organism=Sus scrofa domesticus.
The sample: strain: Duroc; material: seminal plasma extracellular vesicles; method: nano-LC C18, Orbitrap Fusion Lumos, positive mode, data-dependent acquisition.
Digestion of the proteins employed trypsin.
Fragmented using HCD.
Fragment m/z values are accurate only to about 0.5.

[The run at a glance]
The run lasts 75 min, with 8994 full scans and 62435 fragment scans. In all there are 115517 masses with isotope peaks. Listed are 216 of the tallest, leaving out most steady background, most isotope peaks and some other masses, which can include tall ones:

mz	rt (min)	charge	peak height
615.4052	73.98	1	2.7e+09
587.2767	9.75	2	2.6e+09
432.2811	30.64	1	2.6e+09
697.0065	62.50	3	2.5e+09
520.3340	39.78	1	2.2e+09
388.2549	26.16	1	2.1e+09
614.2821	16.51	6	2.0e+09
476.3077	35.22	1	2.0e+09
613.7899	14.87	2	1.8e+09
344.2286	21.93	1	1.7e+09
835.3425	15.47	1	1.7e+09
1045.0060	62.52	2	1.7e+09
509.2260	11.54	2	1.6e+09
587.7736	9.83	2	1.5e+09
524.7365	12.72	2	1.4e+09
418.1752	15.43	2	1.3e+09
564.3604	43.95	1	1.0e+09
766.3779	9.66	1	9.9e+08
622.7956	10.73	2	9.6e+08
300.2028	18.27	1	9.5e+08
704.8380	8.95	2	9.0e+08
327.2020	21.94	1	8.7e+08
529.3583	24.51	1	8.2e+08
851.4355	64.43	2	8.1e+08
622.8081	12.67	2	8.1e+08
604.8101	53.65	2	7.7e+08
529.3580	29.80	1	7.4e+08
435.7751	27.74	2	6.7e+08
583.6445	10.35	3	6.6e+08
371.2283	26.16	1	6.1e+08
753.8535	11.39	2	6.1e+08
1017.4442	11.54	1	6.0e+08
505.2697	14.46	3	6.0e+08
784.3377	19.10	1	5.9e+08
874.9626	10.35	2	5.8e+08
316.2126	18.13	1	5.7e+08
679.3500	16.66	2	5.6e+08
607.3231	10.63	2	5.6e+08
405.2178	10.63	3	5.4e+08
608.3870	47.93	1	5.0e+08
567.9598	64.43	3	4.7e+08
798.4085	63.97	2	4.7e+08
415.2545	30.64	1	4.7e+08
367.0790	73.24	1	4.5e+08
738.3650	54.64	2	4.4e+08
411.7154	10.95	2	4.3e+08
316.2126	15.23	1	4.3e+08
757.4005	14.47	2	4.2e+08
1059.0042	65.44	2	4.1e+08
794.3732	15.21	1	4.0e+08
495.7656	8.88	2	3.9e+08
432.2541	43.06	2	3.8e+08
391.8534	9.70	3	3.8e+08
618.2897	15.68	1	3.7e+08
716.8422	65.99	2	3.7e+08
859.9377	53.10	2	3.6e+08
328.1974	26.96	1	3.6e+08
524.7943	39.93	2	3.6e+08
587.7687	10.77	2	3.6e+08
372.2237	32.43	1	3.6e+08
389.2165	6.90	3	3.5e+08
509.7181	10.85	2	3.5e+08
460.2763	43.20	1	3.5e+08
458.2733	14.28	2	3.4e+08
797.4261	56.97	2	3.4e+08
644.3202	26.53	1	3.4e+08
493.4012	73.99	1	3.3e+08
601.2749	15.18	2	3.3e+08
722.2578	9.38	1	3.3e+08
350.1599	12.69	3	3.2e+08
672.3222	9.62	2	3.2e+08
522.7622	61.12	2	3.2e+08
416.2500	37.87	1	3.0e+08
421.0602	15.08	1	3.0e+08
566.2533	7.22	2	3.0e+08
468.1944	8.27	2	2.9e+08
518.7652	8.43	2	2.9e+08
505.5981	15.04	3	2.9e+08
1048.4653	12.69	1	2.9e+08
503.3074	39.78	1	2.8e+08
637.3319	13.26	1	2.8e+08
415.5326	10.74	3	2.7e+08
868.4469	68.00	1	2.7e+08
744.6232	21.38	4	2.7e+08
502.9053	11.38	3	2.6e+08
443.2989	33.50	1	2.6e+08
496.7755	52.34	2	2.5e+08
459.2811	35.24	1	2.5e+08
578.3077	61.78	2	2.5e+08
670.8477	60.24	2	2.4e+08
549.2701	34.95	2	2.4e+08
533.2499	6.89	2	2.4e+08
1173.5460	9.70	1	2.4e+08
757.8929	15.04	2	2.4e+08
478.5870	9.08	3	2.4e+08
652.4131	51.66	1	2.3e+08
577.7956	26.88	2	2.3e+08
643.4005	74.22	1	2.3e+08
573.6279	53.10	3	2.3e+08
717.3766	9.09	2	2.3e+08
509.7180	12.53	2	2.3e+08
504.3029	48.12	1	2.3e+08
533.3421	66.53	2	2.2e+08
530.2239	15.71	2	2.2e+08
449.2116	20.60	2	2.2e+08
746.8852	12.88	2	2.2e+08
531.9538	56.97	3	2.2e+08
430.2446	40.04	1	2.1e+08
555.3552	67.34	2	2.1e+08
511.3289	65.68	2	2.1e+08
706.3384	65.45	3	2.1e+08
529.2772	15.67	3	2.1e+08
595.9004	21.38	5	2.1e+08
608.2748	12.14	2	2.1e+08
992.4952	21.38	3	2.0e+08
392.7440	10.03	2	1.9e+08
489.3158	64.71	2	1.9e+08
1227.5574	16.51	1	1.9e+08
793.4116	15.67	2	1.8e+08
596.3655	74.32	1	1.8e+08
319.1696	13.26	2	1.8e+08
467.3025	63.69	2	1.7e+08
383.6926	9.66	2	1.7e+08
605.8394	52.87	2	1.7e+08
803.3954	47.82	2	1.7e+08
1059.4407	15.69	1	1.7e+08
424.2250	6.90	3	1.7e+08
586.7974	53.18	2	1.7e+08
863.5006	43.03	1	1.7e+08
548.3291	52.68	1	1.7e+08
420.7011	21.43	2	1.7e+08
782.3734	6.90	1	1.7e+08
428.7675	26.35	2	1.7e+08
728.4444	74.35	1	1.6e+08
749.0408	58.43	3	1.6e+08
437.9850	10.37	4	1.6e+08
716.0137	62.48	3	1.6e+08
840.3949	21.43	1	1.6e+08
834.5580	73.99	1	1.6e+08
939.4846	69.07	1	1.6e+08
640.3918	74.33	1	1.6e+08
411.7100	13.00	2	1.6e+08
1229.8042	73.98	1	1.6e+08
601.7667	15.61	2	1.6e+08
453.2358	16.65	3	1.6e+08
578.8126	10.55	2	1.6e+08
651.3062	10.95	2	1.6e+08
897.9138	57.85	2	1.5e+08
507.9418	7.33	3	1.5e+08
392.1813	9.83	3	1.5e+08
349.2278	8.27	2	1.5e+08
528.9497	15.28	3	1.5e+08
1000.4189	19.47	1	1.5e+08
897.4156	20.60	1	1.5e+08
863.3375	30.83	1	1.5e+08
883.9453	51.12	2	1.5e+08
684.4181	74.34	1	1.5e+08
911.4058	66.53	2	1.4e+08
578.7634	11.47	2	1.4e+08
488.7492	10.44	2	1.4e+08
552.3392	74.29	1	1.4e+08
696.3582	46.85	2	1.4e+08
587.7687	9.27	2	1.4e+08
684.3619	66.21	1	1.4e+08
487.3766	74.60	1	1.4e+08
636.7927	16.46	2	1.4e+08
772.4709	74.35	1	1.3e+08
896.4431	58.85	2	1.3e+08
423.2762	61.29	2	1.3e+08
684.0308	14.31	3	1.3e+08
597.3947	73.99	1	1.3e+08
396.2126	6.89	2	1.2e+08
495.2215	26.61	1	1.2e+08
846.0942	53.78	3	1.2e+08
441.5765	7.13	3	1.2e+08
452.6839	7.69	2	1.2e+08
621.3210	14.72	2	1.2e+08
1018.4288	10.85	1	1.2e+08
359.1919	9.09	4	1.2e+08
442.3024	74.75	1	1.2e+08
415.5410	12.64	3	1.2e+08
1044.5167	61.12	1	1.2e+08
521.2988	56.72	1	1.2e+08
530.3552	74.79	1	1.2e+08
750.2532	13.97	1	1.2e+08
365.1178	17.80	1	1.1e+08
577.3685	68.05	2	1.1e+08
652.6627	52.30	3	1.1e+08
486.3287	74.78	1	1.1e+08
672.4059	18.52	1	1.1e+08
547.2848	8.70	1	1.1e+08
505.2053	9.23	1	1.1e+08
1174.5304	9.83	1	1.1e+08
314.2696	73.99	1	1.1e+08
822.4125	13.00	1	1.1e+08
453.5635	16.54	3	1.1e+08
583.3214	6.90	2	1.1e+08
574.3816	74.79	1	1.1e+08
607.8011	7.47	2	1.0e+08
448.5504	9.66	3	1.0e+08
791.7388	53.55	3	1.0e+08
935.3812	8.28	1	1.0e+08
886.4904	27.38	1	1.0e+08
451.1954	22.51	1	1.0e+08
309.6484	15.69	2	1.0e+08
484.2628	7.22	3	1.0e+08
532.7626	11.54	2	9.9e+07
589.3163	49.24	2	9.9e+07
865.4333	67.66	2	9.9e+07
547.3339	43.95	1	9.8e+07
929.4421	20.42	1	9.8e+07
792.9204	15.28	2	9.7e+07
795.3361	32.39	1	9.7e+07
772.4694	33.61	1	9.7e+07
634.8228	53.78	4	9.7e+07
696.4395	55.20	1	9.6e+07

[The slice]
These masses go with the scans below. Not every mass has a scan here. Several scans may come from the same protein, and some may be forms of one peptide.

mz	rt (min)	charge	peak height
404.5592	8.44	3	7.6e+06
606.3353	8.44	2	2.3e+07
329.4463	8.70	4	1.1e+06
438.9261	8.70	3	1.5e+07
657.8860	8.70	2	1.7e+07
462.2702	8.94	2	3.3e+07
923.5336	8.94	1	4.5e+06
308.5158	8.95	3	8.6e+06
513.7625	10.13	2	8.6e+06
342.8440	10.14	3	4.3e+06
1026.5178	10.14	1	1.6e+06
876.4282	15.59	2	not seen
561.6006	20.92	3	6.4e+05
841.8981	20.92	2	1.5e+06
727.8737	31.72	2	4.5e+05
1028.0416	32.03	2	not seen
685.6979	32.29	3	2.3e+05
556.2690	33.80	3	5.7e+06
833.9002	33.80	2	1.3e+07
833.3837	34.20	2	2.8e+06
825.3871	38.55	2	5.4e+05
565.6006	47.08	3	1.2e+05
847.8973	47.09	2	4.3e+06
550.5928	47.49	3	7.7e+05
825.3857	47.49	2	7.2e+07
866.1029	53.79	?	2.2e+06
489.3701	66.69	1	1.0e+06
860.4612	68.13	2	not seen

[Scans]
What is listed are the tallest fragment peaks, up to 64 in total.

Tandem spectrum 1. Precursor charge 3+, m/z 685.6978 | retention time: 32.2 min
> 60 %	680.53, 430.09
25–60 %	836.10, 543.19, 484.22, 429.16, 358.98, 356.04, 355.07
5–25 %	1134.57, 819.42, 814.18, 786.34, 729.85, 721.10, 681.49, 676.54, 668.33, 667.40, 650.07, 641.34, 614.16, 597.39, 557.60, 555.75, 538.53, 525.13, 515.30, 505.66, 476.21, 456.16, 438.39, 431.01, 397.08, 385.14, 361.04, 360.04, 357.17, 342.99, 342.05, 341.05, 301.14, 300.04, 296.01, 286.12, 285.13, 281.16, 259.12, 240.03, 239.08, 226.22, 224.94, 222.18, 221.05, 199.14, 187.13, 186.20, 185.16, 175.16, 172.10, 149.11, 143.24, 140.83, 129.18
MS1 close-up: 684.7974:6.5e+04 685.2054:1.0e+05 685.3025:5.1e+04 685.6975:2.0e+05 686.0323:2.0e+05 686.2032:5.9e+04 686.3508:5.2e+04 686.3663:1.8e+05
Peak identities: y12++ = 680.53; b5 = 484.22; y15++ = 836.10; b4 = 385.14; y13++ = 729.85; b6 = 597.39; y13-H2O++ = 721.10; y4 = 476.21; y10 = 1134.57; b2 = 199.14; y7 = 819.42; y14++ = 786.34; y1 = 175.16; y9-H2O++ = 515.30
Ranking:
* (pyro)-QSGEVLVPKSDLQSKDSVR, 0.99
Protein: Uncharacterized protein (C8H4orf19, A0A8D0SBF4)

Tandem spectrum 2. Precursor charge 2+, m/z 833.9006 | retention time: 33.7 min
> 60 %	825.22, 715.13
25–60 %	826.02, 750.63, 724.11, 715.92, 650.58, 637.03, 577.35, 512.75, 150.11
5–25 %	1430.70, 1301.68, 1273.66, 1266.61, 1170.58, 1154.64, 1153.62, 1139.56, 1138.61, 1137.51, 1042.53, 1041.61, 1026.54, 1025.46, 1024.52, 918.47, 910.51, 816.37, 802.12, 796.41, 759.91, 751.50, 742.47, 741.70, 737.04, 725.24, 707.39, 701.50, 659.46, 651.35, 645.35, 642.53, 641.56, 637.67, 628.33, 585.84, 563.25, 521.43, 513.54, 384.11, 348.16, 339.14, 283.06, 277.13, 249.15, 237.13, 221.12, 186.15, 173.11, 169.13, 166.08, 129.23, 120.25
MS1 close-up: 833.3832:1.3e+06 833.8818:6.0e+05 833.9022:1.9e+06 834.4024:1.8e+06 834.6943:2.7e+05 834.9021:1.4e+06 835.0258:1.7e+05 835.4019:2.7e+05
Peak identities: parent-H2O++ = 825.22; b12++ = 724.11; y1 = 150.11; y2 = 221.12; b9-NH3 = 1024.52; b4-NH3 = 384.11; b9 = 1041.61; b9-NH3 M+1 = 1025.46; b10-NH3 = 1153.62; b2 = 186.15; b3-NH3 = 283.06; b10 = 1170.58; y9 = 1138.61; b9++ = 521.43; b9 M+1 = 1042.53; F immonium = 120.25; y10 = 1266.61; y9 M+1 = 1139.56; b7-NH3 = 796.41; b2-NH3 = 169.13
Ranking:
* QGNTKQRIDEFEAM, 0.99
Protein: Ezrin (EZR, A0A4X1VVJ4)

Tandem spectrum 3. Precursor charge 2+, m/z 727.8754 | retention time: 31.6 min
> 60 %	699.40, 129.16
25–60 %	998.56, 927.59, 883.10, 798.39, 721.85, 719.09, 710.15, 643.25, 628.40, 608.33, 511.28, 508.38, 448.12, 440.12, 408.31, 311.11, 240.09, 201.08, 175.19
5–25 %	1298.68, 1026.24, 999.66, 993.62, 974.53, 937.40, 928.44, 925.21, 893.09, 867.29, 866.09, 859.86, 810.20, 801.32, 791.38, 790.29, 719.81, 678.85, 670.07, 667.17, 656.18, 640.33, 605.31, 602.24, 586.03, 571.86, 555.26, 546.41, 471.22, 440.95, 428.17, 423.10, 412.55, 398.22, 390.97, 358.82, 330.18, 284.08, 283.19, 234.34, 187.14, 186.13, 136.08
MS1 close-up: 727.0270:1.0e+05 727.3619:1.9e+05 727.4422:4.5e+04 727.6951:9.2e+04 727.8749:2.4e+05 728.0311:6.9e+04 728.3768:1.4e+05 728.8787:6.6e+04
Peak identities: nothing assigned
Ranking: no reliable match

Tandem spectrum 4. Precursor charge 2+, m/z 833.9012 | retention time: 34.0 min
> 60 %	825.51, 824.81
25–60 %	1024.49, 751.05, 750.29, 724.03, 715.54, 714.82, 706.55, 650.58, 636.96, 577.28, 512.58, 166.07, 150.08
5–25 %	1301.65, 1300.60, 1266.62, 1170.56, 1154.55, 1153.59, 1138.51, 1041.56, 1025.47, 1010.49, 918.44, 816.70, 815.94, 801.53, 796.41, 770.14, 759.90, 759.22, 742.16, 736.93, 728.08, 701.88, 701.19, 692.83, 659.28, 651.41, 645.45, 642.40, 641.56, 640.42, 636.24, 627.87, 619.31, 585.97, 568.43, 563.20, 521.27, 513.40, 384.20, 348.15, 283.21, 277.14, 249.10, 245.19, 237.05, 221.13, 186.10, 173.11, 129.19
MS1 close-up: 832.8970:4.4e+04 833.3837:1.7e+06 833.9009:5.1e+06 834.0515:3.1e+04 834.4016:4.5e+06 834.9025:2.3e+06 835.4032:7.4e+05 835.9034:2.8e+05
The same precursor as scan 2 and at about the same time. The peaks in common include scan 2's b2, b9, b10, b12++, y1, y2, y9 and y10.
Peak identities: parent-H2O++ = 824.81; b12++ = 724.03; y1 = 150.08; b9-NH3 = 1024.49; b10-NH3 = 1153.59; y2 = 221.13; b9 = 1041.56; y9 = 1138.51; b4-NH3 = 384.20; b10++ = 585.97; b11-NH3 = 1300.60; b10-NH3 M+1 = 1154.55; b10 = 1170.56; b3-NH3 = 283.21; y8 = 1010.49; b7-NH3 = 796.41; b9-NH3 M+1 = 1025.47; y10 = 1266.62; b2 = 186.10; b11-NH3 M+1 = 1301.65; b6-NH3 = 640.42; y13++ = 770.14
Ranking:
* QGNTKQRIDEFEAM, 0.99
Protein: Ezrin (EZR, A0A4X1VVJ4)

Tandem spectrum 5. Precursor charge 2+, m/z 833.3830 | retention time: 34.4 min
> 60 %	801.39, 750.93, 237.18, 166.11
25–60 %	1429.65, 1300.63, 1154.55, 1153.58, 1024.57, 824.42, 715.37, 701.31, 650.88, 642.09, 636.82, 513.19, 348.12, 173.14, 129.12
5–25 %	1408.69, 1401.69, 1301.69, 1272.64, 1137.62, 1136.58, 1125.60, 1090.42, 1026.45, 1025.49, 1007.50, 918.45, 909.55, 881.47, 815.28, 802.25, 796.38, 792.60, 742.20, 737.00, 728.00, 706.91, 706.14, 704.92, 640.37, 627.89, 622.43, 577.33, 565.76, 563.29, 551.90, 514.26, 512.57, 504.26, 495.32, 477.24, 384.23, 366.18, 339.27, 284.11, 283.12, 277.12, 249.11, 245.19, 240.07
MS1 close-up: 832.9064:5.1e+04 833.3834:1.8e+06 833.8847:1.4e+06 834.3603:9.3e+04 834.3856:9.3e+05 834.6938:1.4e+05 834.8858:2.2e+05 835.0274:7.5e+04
Peak identities: y1 = 166.11; y2 = 237.18; b13++ = 750.93; b12++ = 715.37; b10 = 1153.58; b9 = 1024.57; y3-H2O = 348.12; b11 = 1300.63; y9 = 1154.55; y4 = 513.19; b12 = 1429.65; parent-H2O++ = 824.42; b11++ = 650.88; b10++ = 577.33; b7 = 796.38; b4 = 384.23; y3 or b4-H2O = 366.18; a12 = 1401.69; b8 = 909.55; b6-H2O = 622.43; a11 = 1272.64; b3 = 283.12; b10-NH3 = 1136.58; b9 M+1 = 1025.49; a10 = 1125.60; b11 M+1 = 1301.69; b10-NH3 M+1 = 1137.62; y4 M+1 = 514.26; b6 = 640.37; y8 = 1026.45; b5-NH3 = 495.32; b9-NH3 = 1007.50
Ranking:
* (pyro)-QGNTKQRIDEFEAM(ox), 0.99
Protein: Ezrin (EZR, A0A4X1VVJ4)

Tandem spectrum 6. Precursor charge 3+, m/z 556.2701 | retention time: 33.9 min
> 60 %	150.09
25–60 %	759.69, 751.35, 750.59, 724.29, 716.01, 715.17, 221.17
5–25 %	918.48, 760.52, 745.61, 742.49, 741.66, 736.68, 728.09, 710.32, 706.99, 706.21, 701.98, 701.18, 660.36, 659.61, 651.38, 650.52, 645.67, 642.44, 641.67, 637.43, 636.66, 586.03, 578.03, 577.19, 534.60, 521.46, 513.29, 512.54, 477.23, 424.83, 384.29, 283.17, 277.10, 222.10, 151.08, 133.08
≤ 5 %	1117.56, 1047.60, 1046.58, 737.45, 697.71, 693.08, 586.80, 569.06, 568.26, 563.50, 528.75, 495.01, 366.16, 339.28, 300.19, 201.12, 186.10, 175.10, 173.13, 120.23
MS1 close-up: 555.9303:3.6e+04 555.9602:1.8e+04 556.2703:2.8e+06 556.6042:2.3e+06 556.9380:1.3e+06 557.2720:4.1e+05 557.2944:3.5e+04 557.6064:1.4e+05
The same neutral mass as scan 4, at another charge and at about the same time. Recurring here: that scan's b2, b10++, b12++, y1 and y2.
Peak identities: y1 = 150.09; b12-H2O++ = 715.17; b12++ = 724.29; y2 = 221.17; b13-H2O++ = 750.59; b13++ = 759.69; b11++ = 659.61; b10-H2O++ or b10-NH3++ = 577.19; b11-H2O++ = 650.52; b10++ = 586.03; b9-H2O++ = 512.54; b9++ = 521.46; y12++ = 741.66; b3-NH3 = 283.17; F immonium = 120.23; b2 = 186.10; b3 = 300.19
Ranking:
* QGNTKQRIDEFEAM, 0.99
Protein: Ezrin (EZR, A0A4X1VVJ4)

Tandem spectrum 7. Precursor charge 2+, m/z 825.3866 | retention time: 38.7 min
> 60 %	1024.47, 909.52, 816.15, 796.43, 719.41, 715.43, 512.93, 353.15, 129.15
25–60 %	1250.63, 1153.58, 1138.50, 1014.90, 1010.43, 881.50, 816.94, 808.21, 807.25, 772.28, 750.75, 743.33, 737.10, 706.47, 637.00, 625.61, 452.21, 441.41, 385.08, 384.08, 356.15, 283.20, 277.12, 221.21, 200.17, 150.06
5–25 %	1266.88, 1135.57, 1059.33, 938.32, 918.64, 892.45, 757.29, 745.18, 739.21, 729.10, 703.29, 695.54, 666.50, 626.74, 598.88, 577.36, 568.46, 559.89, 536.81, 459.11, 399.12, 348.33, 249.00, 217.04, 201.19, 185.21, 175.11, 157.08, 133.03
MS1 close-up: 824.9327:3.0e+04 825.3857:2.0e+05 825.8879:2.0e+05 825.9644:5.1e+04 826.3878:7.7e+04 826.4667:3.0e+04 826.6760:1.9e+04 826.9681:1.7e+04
Relative to scan 5, the neutral mass is about 15.99 Da lighter. The peaks in common include that scan's b3, b4, b7, b8, b9, b10, b10++ and b12++. Moved by the same mass: that scan's y1 to 150.06, y2 to 221.21, y8 to 1010.43, y9 to 1138.50.
Peak identities: b9++ = 512.93; b7 = 796.43; b9 = 1024.47; b8 = 909.52; b12++ = 715.43; parent-H2O++ = 816.15; y8 = 1010.43; b4 = 384.08; y9 = 1138.50; y2 = 221.21; y1 = 150.06; b10 = 1153.58; b3 = 283.20; a8 = 881.50; a4 = 356.15; b10-H2O = 1135.57; b8-NH3 = 892.45; b10++ = 577.36; y1-NH3 = 133.03
Ranking:
* (pyro)-QGNTKQRIDEFEAM, 0.99
Protein: Ezrin (EZR, A0A4X1VVJ4)

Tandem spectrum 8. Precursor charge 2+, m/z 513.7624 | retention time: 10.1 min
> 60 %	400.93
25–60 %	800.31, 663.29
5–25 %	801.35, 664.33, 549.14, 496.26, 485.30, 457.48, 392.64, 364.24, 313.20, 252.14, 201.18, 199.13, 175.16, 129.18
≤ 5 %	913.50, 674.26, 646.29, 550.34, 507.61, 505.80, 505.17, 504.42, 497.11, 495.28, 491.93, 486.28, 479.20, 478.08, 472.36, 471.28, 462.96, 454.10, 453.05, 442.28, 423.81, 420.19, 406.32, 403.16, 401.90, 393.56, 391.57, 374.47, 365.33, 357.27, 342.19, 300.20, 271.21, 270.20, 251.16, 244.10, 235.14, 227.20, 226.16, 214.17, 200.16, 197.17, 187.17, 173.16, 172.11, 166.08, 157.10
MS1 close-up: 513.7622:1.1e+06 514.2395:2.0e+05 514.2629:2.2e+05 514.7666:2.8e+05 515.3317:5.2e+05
Peak identities: y6++ = 400.93; y5 = 663.29; y6 = 800.31; y7++ = 457.48; a2 = 199.13; y5 M+1 = 664.33; y4 = 549.14; b3 = 364.24; y1 = 175.16; y3 = 420.19; b2 = 227.20; y4 M+1 = 550.34; y5-NH3 = 646.29; y7 = 913.50; y3-NH3 = 403.16; y1-H2O = 157.10
Ranking:
* IIHNENMR, 0.99
Protein: Ezrin (EZR, A0A4X1VVJ4)

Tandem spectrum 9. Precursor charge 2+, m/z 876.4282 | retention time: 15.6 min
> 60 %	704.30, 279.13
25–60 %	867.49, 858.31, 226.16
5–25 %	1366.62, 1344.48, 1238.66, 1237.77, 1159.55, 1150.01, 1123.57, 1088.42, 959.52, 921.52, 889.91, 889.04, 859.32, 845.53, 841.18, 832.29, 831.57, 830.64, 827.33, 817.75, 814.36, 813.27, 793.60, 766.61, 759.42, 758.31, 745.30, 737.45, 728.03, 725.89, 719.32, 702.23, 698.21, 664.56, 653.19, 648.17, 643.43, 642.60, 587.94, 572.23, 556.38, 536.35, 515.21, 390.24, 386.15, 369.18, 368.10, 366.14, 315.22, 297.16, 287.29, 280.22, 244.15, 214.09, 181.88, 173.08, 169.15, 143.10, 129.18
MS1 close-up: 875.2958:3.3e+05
Peak identities: y2 = 279.13; b3-H2O = 226.16; parent-H2O++ = 867.49; b4 = 315.22; b5 = 386.15; b5-NH3 = 369.18; y8 = 921.52; b15++ = 737.45; y11 = 1237.77; b3 = 244.15; y12 = 1366.62; b2 = 173.08; b5-H2O = 368.10; b9-NH3 = 814.36; y16++ = 841.18; b12 = 1088.42; b4-H2O = 297.16; b9-H2O = 813.27; b8-H2O = 698.21; y10 = 1123.57; y4 = 536.35; y11 M+1 = 1238.66; y13++ = 719.32; b6 = 515.21; y3-H2O = 390.24
Ranking:
* ATAAAENSDGSIKKEPY, 0.99
Protein: Uncharacterized protein (A0A4X1TM92)

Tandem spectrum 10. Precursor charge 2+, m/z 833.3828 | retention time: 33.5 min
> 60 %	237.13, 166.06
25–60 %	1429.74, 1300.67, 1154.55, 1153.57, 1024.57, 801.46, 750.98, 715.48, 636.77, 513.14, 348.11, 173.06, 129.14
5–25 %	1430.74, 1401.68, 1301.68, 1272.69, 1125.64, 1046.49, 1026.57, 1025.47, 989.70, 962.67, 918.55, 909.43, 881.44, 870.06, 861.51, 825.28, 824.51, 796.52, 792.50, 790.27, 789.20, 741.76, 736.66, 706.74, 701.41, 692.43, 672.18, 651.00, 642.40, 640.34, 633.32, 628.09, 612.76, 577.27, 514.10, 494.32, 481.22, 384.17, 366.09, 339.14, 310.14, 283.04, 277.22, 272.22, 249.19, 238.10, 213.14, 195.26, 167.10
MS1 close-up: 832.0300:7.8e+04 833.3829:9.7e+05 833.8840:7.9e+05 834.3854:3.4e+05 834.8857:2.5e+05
Same precursor as scan 5. The peaks in common include that scan's b12, b12++, b13++, y1, y2, y4, y8 and y9.
Peak identities: y1 = 166.06; y2 = 237.13; b10 = 1153.57; b12++ = 715.48; b9 = 1024.57; b13++ = 750.98; y4 = 513.14; b12 = 1429.74; b11 = 1300.67; y9 = 1154.55; y3-H2O = 348.11; b7 = 796.52; parent-H2O++ = 824.51; b4 = 384.17; b8 = 909.43; y3 or b4-H2O = 366.09; b11++ = 651.00; y8 = 1026.57; a11 = 1272.69; b3 = 283.04; a12 = 1401.68; b9 M+1 = 1025.47; a10 = 1125.64; y11++ = 692.43; b5-H2O = 494.32; y4 M+1 = 514.10; b6 = 640.34; b11 M+1 = 1301.68; b12 M+1 = 1430.74
Ranking:
* (pyro)-QGNTKQRIDEFEAM(ox), 0.99
Protein: Ezrin (EZR, A0A4X1VVJ4)

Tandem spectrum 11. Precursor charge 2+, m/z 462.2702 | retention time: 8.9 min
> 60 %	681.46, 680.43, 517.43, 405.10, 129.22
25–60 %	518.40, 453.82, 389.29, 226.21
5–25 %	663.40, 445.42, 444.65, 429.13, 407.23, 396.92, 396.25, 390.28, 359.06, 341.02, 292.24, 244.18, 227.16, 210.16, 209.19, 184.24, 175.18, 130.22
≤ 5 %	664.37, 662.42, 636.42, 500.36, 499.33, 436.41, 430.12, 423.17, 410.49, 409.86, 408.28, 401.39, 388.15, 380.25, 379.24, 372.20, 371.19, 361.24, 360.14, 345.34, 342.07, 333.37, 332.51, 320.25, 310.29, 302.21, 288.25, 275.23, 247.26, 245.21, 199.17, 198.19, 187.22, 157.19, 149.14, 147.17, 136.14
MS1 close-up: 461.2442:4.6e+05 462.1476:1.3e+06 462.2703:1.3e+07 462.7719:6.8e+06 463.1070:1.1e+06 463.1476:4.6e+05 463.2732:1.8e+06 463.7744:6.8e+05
Peak identities: y5 = 680.43; y6++ = 405.10; y4 = 517.43; y3 = 389.29; b2-H2O = 226.21; y4 M+1 = 518.40; y5++ = 341.02; b2 = 244.18; y1 = 175.18; b3 = 407.23; y5-NH3 = 663.40; y2 = 288.25; Y immonium = 136.14; y3-NH3 = 372.20; b3 M+1 = 408.28; a3 = 379.24; y4-NH3 = 500.36; y5-NH3 M+1 = 664.37; y3-H2O = 371.19
Ranking:
* DKYKTLR, 0.99
Protein: Ezrin (EZR, A0A4X1VVJ4) (or a close relative)

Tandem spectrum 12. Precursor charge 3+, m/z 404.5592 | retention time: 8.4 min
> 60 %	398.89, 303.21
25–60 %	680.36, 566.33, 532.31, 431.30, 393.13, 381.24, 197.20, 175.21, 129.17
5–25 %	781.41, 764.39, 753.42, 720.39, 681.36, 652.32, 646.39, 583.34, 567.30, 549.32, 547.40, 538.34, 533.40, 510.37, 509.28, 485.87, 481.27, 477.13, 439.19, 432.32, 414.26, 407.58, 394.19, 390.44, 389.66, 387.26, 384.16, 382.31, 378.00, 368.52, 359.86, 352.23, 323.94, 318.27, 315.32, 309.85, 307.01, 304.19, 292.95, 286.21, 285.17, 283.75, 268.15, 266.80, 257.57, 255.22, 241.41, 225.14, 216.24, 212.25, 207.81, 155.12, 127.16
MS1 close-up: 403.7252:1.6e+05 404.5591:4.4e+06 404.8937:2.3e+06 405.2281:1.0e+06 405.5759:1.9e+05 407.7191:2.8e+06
Peak identities: parent-H2O+++ = 398.89; y2 = 303.21; y3 = 431.30; y4 = 532.31; b6 = 680.36; b5 = 566.33; a2 = 197.20; y1 = 175.21; b3 = 381.24; y4++ = 266.80; b4 = 509.28; y2-NH3 = 286.21; b6 M+1 = 681.36; y4 M+1 = 533.40; y3 M+1 = 432.32; b3 M+1 = 382.31; y3++ or y5+++ = 216.24; y2-H2O = 285.17; b7 = 781.41; b5 M+1 = 567.30; a4 = 481.27; b2 = 225.14; b4++ = 255.22; b5-NH3 = 549.32; b5++ = 283.75; y6++ = 352.23; y5 = 646.39; b7-NH3 = 764.39; y3-NH3 = 414.26
Ranking:
* (pyro)-QIRQGNTKQR, 0.99
Protein: Ezrin (EZR, A0A4X1VVJ4) (or a close relative)

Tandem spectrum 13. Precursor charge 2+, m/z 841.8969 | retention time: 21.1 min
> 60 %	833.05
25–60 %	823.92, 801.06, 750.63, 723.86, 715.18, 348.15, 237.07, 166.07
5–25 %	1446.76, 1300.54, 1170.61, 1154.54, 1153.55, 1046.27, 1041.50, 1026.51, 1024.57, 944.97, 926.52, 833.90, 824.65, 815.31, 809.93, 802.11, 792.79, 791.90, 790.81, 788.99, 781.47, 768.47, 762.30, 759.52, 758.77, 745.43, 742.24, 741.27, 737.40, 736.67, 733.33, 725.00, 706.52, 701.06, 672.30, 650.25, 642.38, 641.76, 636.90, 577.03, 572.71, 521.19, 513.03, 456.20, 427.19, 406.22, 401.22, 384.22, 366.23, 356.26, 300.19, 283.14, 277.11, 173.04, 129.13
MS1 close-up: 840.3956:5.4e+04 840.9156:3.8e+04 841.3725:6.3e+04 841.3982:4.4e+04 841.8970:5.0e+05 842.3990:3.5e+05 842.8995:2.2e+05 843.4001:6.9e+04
Relative to scan 6, the neutral mass is about 15.99 Da heavier. The peaks in common include scan 6's b3, b12++ and b13++. Moved by the same mass: scan 6's y1 to 166.07, y2 to 237.07.
Peak identities: parent-H2O++ = 833.05; y1 = 166.07; y2 = 237.07; b13-H2O++ = 750.63; b12++ = 723.86; y3-H2O = 348.15; b9 = 1041.50; b10 = 1170.61; b4-NH3 = 384.22; b13++ = 759.52; y9 = 1154.54; b9-NH3 = 1024.57; b10-NH3 = 1153.55; b4 = 401.22; y8 = 1026.51; b3 = 300.19; y10++ = 641.76; b3-NH3 = 283.14; b11-NH3 = 1300.54; y3 = 366.23; b8 = 926.52; b12 = 1446.76
Ranking:
* QGNTKQRIDEFEAM(ox), 0.99
Protein: Ezrin (EZR, A0A4X1VVJ4)

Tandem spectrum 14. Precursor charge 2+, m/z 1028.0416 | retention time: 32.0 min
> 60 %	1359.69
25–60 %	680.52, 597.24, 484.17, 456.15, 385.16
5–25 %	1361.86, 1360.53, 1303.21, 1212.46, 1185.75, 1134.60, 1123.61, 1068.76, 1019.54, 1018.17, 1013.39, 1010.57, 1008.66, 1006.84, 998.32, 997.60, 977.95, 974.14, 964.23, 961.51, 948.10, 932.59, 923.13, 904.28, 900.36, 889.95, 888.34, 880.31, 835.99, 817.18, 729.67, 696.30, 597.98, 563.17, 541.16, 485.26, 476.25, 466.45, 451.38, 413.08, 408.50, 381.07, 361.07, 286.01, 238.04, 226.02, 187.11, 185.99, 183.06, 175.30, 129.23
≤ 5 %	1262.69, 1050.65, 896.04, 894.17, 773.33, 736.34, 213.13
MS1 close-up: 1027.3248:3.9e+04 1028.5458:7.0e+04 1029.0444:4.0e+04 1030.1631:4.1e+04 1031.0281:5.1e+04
The same neutral mass as scan 1, at another charge and at about the same time. The peaks in common include that scan's b4, b5, b6, y4, y10, y12++ and y15++.
Peak identities: y12 = 1359.69; b5 = 484.17; b4 = 385.16; b6 = 597.24; y12++ = 680.52; a5 = 456.15; y12 M+1 = 1360.53; y10 = 1134.60; y4 = 476.25; y3 = 361.07; y8 = 932.59; y15++ = 835.99; b7 = 696.30; b11 = 1123.61; b3-H2O = 238.04; b5 M+1 = 485.26; y11 = 1262.69
Ranking:
* (pyro)-QSGEVLVPKSDLQSKDSVR, 0.99
Protein: Uncharacterized protein (C8H4orf19, A0A8D0SBF4)

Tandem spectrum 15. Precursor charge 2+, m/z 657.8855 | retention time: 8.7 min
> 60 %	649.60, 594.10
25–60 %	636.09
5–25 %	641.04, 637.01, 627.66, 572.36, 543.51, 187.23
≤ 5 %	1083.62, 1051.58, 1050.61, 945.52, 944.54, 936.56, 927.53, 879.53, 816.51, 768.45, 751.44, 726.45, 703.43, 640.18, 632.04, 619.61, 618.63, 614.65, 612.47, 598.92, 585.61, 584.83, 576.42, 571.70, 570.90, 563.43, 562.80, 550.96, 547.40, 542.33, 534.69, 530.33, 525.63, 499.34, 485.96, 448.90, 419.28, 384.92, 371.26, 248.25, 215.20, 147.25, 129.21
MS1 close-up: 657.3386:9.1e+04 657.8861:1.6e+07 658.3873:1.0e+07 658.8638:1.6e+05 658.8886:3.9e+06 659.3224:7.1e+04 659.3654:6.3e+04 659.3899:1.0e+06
Peak identities: a2 = 187.23; b10++ = 584.83; y8 = 944.54; b3 = 371.26; y7 = 816.51; y9++ = 550.96; y1-H2O = 129.21; y8 M+1 = 945.52
Ranking:
* TLRQIRQGNTK, 0.99
Protein: Ezrin (EZR, A0A4X1VVJ4) (or a close relative)

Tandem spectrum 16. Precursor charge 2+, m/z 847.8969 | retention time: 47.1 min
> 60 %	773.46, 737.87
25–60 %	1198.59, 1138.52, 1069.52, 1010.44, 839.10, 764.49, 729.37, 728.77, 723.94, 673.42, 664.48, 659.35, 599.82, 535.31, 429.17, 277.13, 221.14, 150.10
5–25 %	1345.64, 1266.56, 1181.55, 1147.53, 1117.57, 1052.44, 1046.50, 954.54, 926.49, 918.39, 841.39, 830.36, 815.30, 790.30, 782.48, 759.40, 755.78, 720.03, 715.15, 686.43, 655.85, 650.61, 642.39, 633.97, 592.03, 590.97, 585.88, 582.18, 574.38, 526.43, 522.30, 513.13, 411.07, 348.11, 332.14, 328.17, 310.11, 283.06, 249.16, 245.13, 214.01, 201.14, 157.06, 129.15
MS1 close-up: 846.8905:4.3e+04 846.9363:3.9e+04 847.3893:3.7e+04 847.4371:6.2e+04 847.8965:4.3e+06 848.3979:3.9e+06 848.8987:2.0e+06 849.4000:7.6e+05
Relative to scan 6, the neutral mass is about 27.99 Da heavier. The peaks in common include that scan's y1 and y2. Shifted by that mass, divided by the ion's charge: scan 6's b2 to 214.01, b3 to 328.17, b9++ to 535.31, b10++ to 599.82, b11++ to 673.42.
Peak identities: b12++ = 737.87; b13++ = 773.46; parent-H2O++ = 839.10; b9 = 1069.52; y1 = 150.10; b10 = 1198.59; b10++ = 599.82; b4 = 429.17; b9++ = 535.31; b11++ = 673.42; y2 = 221.14; y9 = 1138.52; y8 = 1010.44; b8 = 954.54; b11 = 1345.64; b4-H2O = 411.07; b3-H2O = 310.11; b7 = 841.39; y10 = 1266.56; b10-NH3 = 1181.55; b1 = 157.06; y10++ = 633.97; a1 = 129.15; b3 = 328.17; y3-H2O = 332.14; a8 = 926.49; b9-NH3 = 1052.44; b2 = 214.01
Ranking:
* (fo)-QGNTKQRIDEFEAM, 0.90
Protein: Ezrin (EZR, A0A4X1VVJ4)

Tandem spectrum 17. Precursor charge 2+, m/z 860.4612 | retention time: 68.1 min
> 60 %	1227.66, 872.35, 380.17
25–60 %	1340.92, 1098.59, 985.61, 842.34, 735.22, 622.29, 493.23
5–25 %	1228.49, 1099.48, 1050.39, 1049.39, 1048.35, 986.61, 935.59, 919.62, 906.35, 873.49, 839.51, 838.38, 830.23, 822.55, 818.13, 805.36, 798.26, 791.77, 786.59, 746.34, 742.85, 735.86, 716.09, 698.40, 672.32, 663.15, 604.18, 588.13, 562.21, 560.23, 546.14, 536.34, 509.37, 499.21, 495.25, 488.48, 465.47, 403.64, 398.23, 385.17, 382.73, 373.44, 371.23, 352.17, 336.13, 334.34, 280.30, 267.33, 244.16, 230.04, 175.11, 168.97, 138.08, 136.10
Peak identities: b3 = 380.17; y11 = 1227.66; y8 = 872.35; b5 = 622.29; b6 = 735.22; y9 = 985.61; y10 = 1098.59; b4 = 493.23; y12 = 1340.92; y6 = 672.32; y8 M+1 = 873.49; y11 M+1 = 1228.49; a3 = 352.17; b8 = 919.62; y1 = 175.11; y10 M+1 = 1099.48; y9 M+1 = 986.61; b5-H2O = 604.18
Ranking:
* (ac)-AEHLELLAEMPVVAR, 0.99
Protein: Alanine aminotransferase 1 (PPP1R16A, A0A287BMB4)

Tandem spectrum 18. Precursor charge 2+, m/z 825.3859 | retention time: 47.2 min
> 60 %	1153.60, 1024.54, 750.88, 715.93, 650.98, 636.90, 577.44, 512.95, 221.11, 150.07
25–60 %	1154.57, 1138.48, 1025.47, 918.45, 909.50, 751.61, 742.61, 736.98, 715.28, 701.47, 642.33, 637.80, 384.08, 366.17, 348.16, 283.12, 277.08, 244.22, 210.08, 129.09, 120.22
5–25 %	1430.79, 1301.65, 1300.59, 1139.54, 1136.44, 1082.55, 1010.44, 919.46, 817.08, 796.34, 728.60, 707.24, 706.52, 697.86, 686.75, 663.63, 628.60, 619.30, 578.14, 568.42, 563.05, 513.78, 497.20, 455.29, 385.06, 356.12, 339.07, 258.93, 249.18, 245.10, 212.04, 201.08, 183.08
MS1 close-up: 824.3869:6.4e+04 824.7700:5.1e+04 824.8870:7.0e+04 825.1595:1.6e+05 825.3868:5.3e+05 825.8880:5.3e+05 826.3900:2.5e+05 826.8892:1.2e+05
The same precursor as scan 7, but 9 min later. Shared peaks include scan 7's b9, b9++, b10, b10++, y1, y2, y8 and y9.
Peak identities: b9++ = 512.95; y1 = 150.07; b9 = 1024.54; b11++ = 650.98; b13++ = 750.88; b10 = 1153.60; y2 = 221.11; b10++ = 577.44; b10 M+1 = 1154.57; b9 M+1 = 1025.47; b4 = 384.08; b3 = 283.12; y9 = 1138.48; F immonium = 120.22; b4-H2O = 366.17; b8 = 909.50; b7 = 796.34; a4 = 356.12; b8++ = 455.29; y8 = 1010.44; y4 = 497.20; b11 = 1300.59; y9 M+1 = 1139.54
Ranking:
* (pyro)-QGNTKQRIDEFEAM, 0.99
Protein: Ezrin (EZR, A0A4X1VVJ4)

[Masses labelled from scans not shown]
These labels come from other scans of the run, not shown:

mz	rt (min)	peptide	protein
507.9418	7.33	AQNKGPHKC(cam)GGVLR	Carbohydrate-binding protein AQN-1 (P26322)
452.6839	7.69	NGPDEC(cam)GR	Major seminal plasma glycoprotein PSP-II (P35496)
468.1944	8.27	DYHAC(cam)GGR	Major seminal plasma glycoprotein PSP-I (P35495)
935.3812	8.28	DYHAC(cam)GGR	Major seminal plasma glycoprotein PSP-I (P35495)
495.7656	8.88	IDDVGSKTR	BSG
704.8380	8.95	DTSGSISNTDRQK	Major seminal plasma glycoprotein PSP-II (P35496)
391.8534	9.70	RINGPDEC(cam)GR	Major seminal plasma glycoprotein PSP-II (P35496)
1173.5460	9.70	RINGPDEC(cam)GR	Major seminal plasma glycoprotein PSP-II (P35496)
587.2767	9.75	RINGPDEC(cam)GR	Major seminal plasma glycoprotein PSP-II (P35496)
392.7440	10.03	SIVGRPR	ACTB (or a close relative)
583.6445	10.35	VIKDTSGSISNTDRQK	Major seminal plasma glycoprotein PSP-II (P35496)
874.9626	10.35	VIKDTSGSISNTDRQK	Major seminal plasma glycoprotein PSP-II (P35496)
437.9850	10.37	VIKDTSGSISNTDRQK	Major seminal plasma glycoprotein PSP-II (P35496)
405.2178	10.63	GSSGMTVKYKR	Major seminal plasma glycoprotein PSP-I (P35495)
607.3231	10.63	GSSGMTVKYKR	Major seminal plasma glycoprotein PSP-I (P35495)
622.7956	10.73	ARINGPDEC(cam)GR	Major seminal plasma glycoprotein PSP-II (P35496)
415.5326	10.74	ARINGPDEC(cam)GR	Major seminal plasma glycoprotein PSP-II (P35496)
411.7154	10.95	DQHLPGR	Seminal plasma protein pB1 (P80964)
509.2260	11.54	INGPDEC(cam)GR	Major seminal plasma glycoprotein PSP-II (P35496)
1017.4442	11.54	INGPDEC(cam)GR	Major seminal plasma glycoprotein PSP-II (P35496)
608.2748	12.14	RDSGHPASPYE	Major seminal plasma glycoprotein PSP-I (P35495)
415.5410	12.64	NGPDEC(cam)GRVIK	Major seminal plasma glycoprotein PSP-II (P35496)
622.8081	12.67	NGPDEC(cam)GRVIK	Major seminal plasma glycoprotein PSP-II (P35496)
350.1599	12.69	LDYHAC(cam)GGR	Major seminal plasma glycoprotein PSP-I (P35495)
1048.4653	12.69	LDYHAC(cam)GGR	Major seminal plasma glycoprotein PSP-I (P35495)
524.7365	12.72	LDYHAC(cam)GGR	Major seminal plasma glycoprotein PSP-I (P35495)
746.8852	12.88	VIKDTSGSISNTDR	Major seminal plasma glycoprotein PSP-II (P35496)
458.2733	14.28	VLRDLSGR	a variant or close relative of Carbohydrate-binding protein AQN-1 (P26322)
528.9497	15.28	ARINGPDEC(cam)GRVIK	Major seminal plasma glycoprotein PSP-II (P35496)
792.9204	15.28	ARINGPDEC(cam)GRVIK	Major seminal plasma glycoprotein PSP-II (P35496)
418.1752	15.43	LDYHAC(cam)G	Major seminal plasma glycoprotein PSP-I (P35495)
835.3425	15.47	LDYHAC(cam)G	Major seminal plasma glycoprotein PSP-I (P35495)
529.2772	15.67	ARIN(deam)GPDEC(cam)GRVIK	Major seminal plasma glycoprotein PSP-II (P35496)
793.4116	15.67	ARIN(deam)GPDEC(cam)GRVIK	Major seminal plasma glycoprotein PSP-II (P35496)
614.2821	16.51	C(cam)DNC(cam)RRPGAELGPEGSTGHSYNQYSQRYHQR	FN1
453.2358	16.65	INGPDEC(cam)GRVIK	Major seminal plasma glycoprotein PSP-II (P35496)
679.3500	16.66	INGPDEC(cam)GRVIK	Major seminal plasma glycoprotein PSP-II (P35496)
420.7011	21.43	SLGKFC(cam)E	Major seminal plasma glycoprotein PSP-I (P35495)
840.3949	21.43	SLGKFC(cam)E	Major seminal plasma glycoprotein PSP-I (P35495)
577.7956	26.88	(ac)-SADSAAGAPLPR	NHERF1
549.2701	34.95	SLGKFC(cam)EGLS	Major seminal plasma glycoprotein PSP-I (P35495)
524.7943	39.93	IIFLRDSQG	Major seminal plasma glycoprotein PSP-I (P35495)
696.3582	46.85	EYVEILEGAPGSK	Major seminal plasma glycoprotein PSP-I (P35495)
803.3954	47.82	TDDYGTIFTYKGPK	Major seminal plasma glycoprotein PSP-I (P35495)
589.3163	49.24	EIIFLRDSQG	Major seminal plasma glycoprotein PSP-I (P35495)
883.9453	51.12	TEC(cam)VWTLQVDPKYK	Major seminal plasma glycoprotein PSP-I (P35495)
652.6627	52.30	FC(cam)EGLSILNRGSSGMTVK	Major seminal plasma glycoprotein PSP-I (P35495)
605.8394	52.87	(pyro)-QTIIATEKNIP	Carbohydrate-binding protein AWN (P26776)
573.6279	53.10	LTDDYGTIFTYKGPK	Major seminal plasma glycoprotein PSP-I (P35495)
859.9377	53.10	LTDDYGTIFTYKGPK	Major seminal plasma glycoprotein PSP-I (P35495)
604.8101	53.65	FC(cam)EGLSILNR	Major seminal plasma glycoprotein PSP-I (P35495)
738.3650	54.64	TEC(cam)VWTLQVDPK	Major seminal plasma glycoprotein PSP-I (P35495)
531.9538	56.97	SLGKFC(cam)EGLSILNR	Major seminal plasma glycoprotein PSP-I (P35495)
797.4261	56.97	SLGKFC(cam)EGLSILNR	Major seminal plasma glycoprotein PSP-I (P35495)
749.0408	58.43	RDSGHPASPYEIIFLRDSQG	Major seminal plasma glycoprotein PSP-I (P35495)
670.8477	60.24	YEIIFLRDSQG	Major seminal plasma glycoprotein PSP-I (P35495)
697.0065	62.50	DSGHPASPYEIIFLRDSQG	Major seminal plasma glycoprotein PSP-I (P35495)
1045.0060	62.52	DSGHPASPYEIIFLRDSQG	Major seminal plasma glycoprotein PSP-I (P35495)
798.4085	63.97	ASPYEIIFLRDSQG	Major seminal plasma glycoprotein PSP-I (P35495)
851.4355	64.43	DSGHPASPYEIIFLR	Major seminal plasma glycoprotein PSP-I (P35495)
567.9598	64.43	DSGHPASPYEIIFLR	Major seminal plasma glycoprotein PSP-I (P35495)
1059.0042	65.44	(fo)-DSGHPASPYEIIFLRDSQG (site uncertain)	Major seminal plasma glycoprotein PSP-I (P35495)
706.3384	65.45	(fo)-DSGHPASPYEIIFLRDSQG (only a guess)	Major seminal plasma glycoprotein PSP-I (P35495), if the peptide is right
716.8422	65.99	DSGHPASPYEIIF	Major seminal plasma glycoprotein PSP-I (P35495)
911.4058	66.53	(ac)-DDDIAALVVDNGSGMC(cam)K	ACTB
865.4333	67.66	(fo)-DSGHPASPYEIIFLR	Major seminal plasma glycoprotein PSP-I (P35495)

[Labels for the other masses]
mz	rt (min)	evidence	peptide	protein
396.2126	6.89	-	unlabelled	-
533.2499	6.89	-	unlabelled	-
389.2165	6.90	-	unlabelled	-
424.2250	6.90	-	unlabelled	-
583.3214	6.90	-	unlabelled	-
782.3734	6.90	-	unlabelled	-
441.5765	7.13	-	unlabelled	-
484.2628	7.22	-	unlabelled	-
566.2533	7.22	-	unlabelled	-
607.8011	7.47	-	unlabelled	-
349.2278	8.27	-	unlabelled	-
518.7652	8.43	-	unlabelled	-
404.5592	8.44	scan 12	(pyro)-QIRQGNTKQR	EZR (or a close relative)
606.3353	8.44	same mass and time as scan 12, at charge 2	(pyro)-QIRQGNTKQR	EZR (or a close relative)
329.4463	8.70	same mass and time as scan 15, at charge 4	TLRQIRQGNTK	EZR (or a close relative)
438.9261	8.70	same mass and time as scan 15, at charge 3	TLRQIRQGNTK	EZR (or a close relative)
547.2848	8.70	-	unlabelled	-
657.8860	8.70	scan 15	TLRQIRQGNTK	EZR (or a close relative)
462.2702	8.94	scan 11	DKYKTLR	EZR (or a close relative)
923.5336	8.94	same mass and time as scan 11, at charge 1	DKYKTLR	EZR (or a close relative)
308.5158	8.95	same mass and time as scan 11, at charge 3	DKYKTLR	EZR (or a close relative)
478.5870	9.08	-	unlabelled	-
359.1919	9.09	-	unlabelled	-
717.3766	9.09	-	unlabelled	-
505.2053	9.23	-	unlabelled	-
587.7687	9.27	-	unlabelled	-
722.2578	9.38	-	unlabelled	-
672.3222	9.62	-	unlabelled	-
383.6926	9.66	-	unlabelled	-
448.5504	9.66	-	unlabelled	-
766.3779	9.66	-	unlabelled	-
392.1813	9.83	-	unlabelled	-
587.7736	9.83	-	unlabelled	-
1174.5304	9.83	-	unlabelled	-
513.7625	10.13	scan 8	IIHNENMR	EZR
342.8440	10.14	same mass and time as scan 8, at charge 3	IIHNENMR	EZR
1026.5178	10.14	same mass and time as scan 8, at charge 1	IIHNENMR	EZR
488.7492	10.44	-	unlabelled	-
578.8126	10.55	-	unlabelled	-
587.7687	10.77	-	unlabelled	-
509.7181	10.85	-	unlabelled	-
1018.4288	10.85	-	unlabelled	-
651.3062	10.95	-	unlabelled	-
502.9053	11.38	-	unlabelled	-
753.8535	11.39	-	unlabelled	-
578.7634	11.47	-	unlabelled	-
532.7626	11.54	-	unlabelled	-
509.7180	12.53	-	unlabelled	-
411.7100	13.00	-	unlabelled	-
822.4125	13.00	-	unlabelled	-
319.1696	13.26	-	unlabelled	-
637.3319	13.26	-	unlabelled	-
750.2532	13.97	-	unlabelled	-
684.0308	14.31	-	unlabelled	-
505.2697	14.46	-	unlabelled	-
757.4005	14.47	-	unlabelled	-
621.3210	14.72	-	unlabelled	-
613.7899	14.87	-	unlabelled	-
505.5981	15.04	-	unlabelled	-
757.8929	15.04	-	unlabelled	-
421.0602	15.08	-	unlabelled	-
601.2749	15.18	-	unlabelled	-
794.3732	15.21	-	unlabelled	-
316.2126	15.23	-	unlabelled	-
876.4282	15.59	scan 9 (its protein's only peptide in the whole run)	ATAAAENSDGSIKKEPY	Uncharacterized protein (A0A4X1TM92) (rests on one peptide)
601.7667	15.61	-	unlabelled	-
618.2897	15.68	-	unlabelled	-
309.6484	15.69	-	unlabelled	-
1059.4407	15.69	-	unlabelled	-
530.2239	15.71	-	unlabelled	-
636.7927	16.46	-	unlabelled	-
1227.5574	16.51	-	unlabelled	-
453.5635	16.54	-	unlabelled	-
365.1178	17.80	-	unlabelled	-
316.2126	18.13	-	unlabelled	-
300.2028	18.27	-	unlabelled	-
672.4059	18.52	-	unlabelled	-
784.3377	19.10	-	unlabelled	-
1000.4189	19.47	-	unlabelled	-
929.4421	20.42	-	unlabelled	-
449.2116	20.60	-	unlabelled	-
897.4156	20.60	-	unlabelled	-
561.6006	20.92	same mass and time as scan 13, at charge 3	QGNTKQRIDEFEAM(ox)	EZR
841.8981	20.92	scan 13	QGNTKQRIDEFEAM(ox)	EZR
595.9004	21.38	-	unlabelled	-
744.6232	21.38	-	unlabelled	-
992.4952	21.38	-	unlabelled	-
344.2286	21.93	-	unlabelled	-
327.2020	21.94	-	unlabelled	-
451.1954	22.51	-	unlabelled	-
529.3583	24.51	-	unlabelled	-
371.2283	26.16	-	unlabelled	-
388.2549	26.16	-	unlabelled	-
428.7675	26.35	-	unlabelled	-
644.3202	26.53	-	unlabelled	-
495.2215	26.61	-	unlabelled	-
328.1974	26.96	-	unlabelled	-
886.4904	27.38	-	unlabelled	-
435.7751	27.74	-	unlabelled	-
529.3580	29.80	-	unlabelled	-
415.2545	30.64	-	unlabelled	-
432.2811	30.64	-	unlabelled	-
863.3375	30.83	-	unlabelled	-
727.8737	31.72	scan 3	unlabelled	-
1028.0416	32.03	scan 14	(pyro)-QSGEVLVPKSDLQSKDSVR	C8H4orf19
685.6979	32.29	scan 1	(pyro)-QSGEVLVPKSDLQSKDSVR	C8H4orf19
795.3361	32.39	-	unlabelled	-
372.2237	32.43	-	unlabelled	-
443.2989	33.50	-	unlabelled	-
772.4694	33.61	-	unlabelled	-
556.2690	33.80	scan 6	QGNTKQRIDEFEAM	EZR
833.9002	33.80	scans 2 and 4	QGNTKQRIDEFEAM	EZR
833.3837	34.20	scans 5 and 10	(pyro)-QGNTKQRIDEFEAM(ox)	EZR
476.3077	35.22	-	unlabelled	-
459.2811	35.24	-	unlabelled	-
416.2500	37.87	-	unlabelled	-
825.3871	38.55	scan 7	(pyro)-QGNTKQRIDEFEAM	EZR
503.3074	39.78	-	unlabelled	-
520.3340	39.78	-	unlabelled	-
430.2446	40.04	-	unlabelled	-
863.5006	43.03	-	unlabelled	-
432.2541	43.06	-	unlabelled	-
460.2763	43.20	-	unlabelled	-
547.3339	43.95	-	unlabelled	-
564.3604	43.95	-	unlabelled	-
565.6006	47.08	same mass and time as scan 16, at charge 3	(fo)-QGNTKQRIDEFEAM	EZR
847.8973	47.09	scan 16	(fo)-QGNTKQRIDEFEAM	EZR
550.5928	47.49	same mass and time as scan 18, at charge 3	(pyro)-QGNTKQRIDEFEAM	EZR
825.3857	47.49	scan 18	(pyro)-QGNTKQRIDEFEAM	EZR
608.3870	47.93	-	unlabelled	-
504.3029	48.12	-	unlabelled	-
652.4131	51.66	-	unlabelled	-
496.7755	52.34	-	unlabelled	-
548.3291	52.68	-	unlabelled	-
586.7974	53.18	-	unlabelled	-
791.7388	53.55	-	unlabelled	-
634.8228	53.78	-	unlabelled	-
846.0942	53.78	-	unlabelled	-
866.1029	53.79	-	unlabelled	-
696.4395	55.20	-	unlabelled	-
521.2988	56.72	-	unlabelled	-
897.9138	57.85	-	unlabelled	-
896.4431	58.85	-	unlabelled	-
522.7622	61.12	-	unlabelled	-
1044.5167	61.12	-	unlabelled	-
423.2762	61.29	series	likely a PEG-type polymer or detergent, in a series 44.026 Da apart in neutral mass	-
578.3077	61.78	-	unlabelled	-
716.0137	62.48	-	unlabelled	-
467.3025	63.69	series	likely a PEG-type polymer or detergent, in a series 44.026 Da apart in neutral mass	-
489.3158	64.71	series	likely a PEG-type polymer or detergent, in a series 44.026 Da apart in neutral mass	-
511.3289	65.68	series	likely a PEG-type polymer or detergent, in a series 44.026 Da apart in neutral mass	-
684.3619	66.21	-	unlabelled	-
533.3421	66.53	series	likely a PEG-type polymer or detergent, in a series 44.026 Da apart in neutral mass	-
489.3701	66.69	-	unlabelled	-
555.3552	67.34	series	likely a PEG-type polymer or detergent, in a series 44.026 Da apart in neutral mass	-
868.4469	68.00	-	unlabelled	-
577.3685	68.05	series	likely a PEG-type polymer or detergent, in a series 44.026 Da apart in neutral mass	-
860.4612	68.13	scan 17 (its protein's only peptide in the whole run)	(ac)-AEHLELLAEMPVVAR	PPP1R16A (rests on one peptide)
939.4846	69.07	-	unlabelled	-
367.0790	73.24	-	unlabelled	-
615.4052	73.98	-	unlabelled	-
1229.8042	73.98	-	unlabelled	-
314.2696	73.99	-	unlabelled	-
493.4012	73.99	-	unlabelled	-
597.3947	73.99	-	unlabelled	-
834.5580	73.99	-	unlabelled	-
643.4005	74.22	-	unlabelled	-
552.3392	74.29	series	likely a PEG-type polymer or detergent, in a series 44.026 Da apart in neutral mass	-
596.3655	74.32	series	likely a PEG-type polymer or detergent, in a series 44.026 Da apart in neutral mass	-
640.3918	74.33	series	likely a PEG-type polymer or detergent, in a series 44.026 Da apart in neutral mass	-
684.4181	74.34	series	likely a PEG-type polymer or detergent, in a series 44.026 Da apart in neutral mass	-
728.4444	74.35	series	likely a PEG-type polymer or detergent, in a series 44.026 Da apart in neutral mass	-
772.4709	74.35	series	likely a PEG-type polymer or detergent, in a series 44.026 Da apart in neutral mass	-
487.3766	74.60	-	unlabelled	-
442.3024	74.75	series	likely a PEG-type polymer or detergent, in a series 44.026 Da apart in neutral mass	-
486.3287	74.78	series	likely a PEG-type polymer or detergent, in a series 44.026 Da apart in neutral mass	-
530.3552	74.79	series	likely a PEG-type polymer or detergent, in a series 44.026 Da apart in neutral mass	-
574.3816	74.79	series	likely a PEG-type polymer or detergent, in a series 44.026 Da apart in neutral mass	-

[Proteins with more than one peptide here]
- Scans 2, 4, 5, 6, 7, 8, 10, 11, 12, 13, 15, 16 and 18: 5 peptides of Ezrin (EZR, A0A4X1VVJ4). These scans cover residues 551-558 and 562-585 of its 585 residues. 3 of the peptides could also come from a close relative.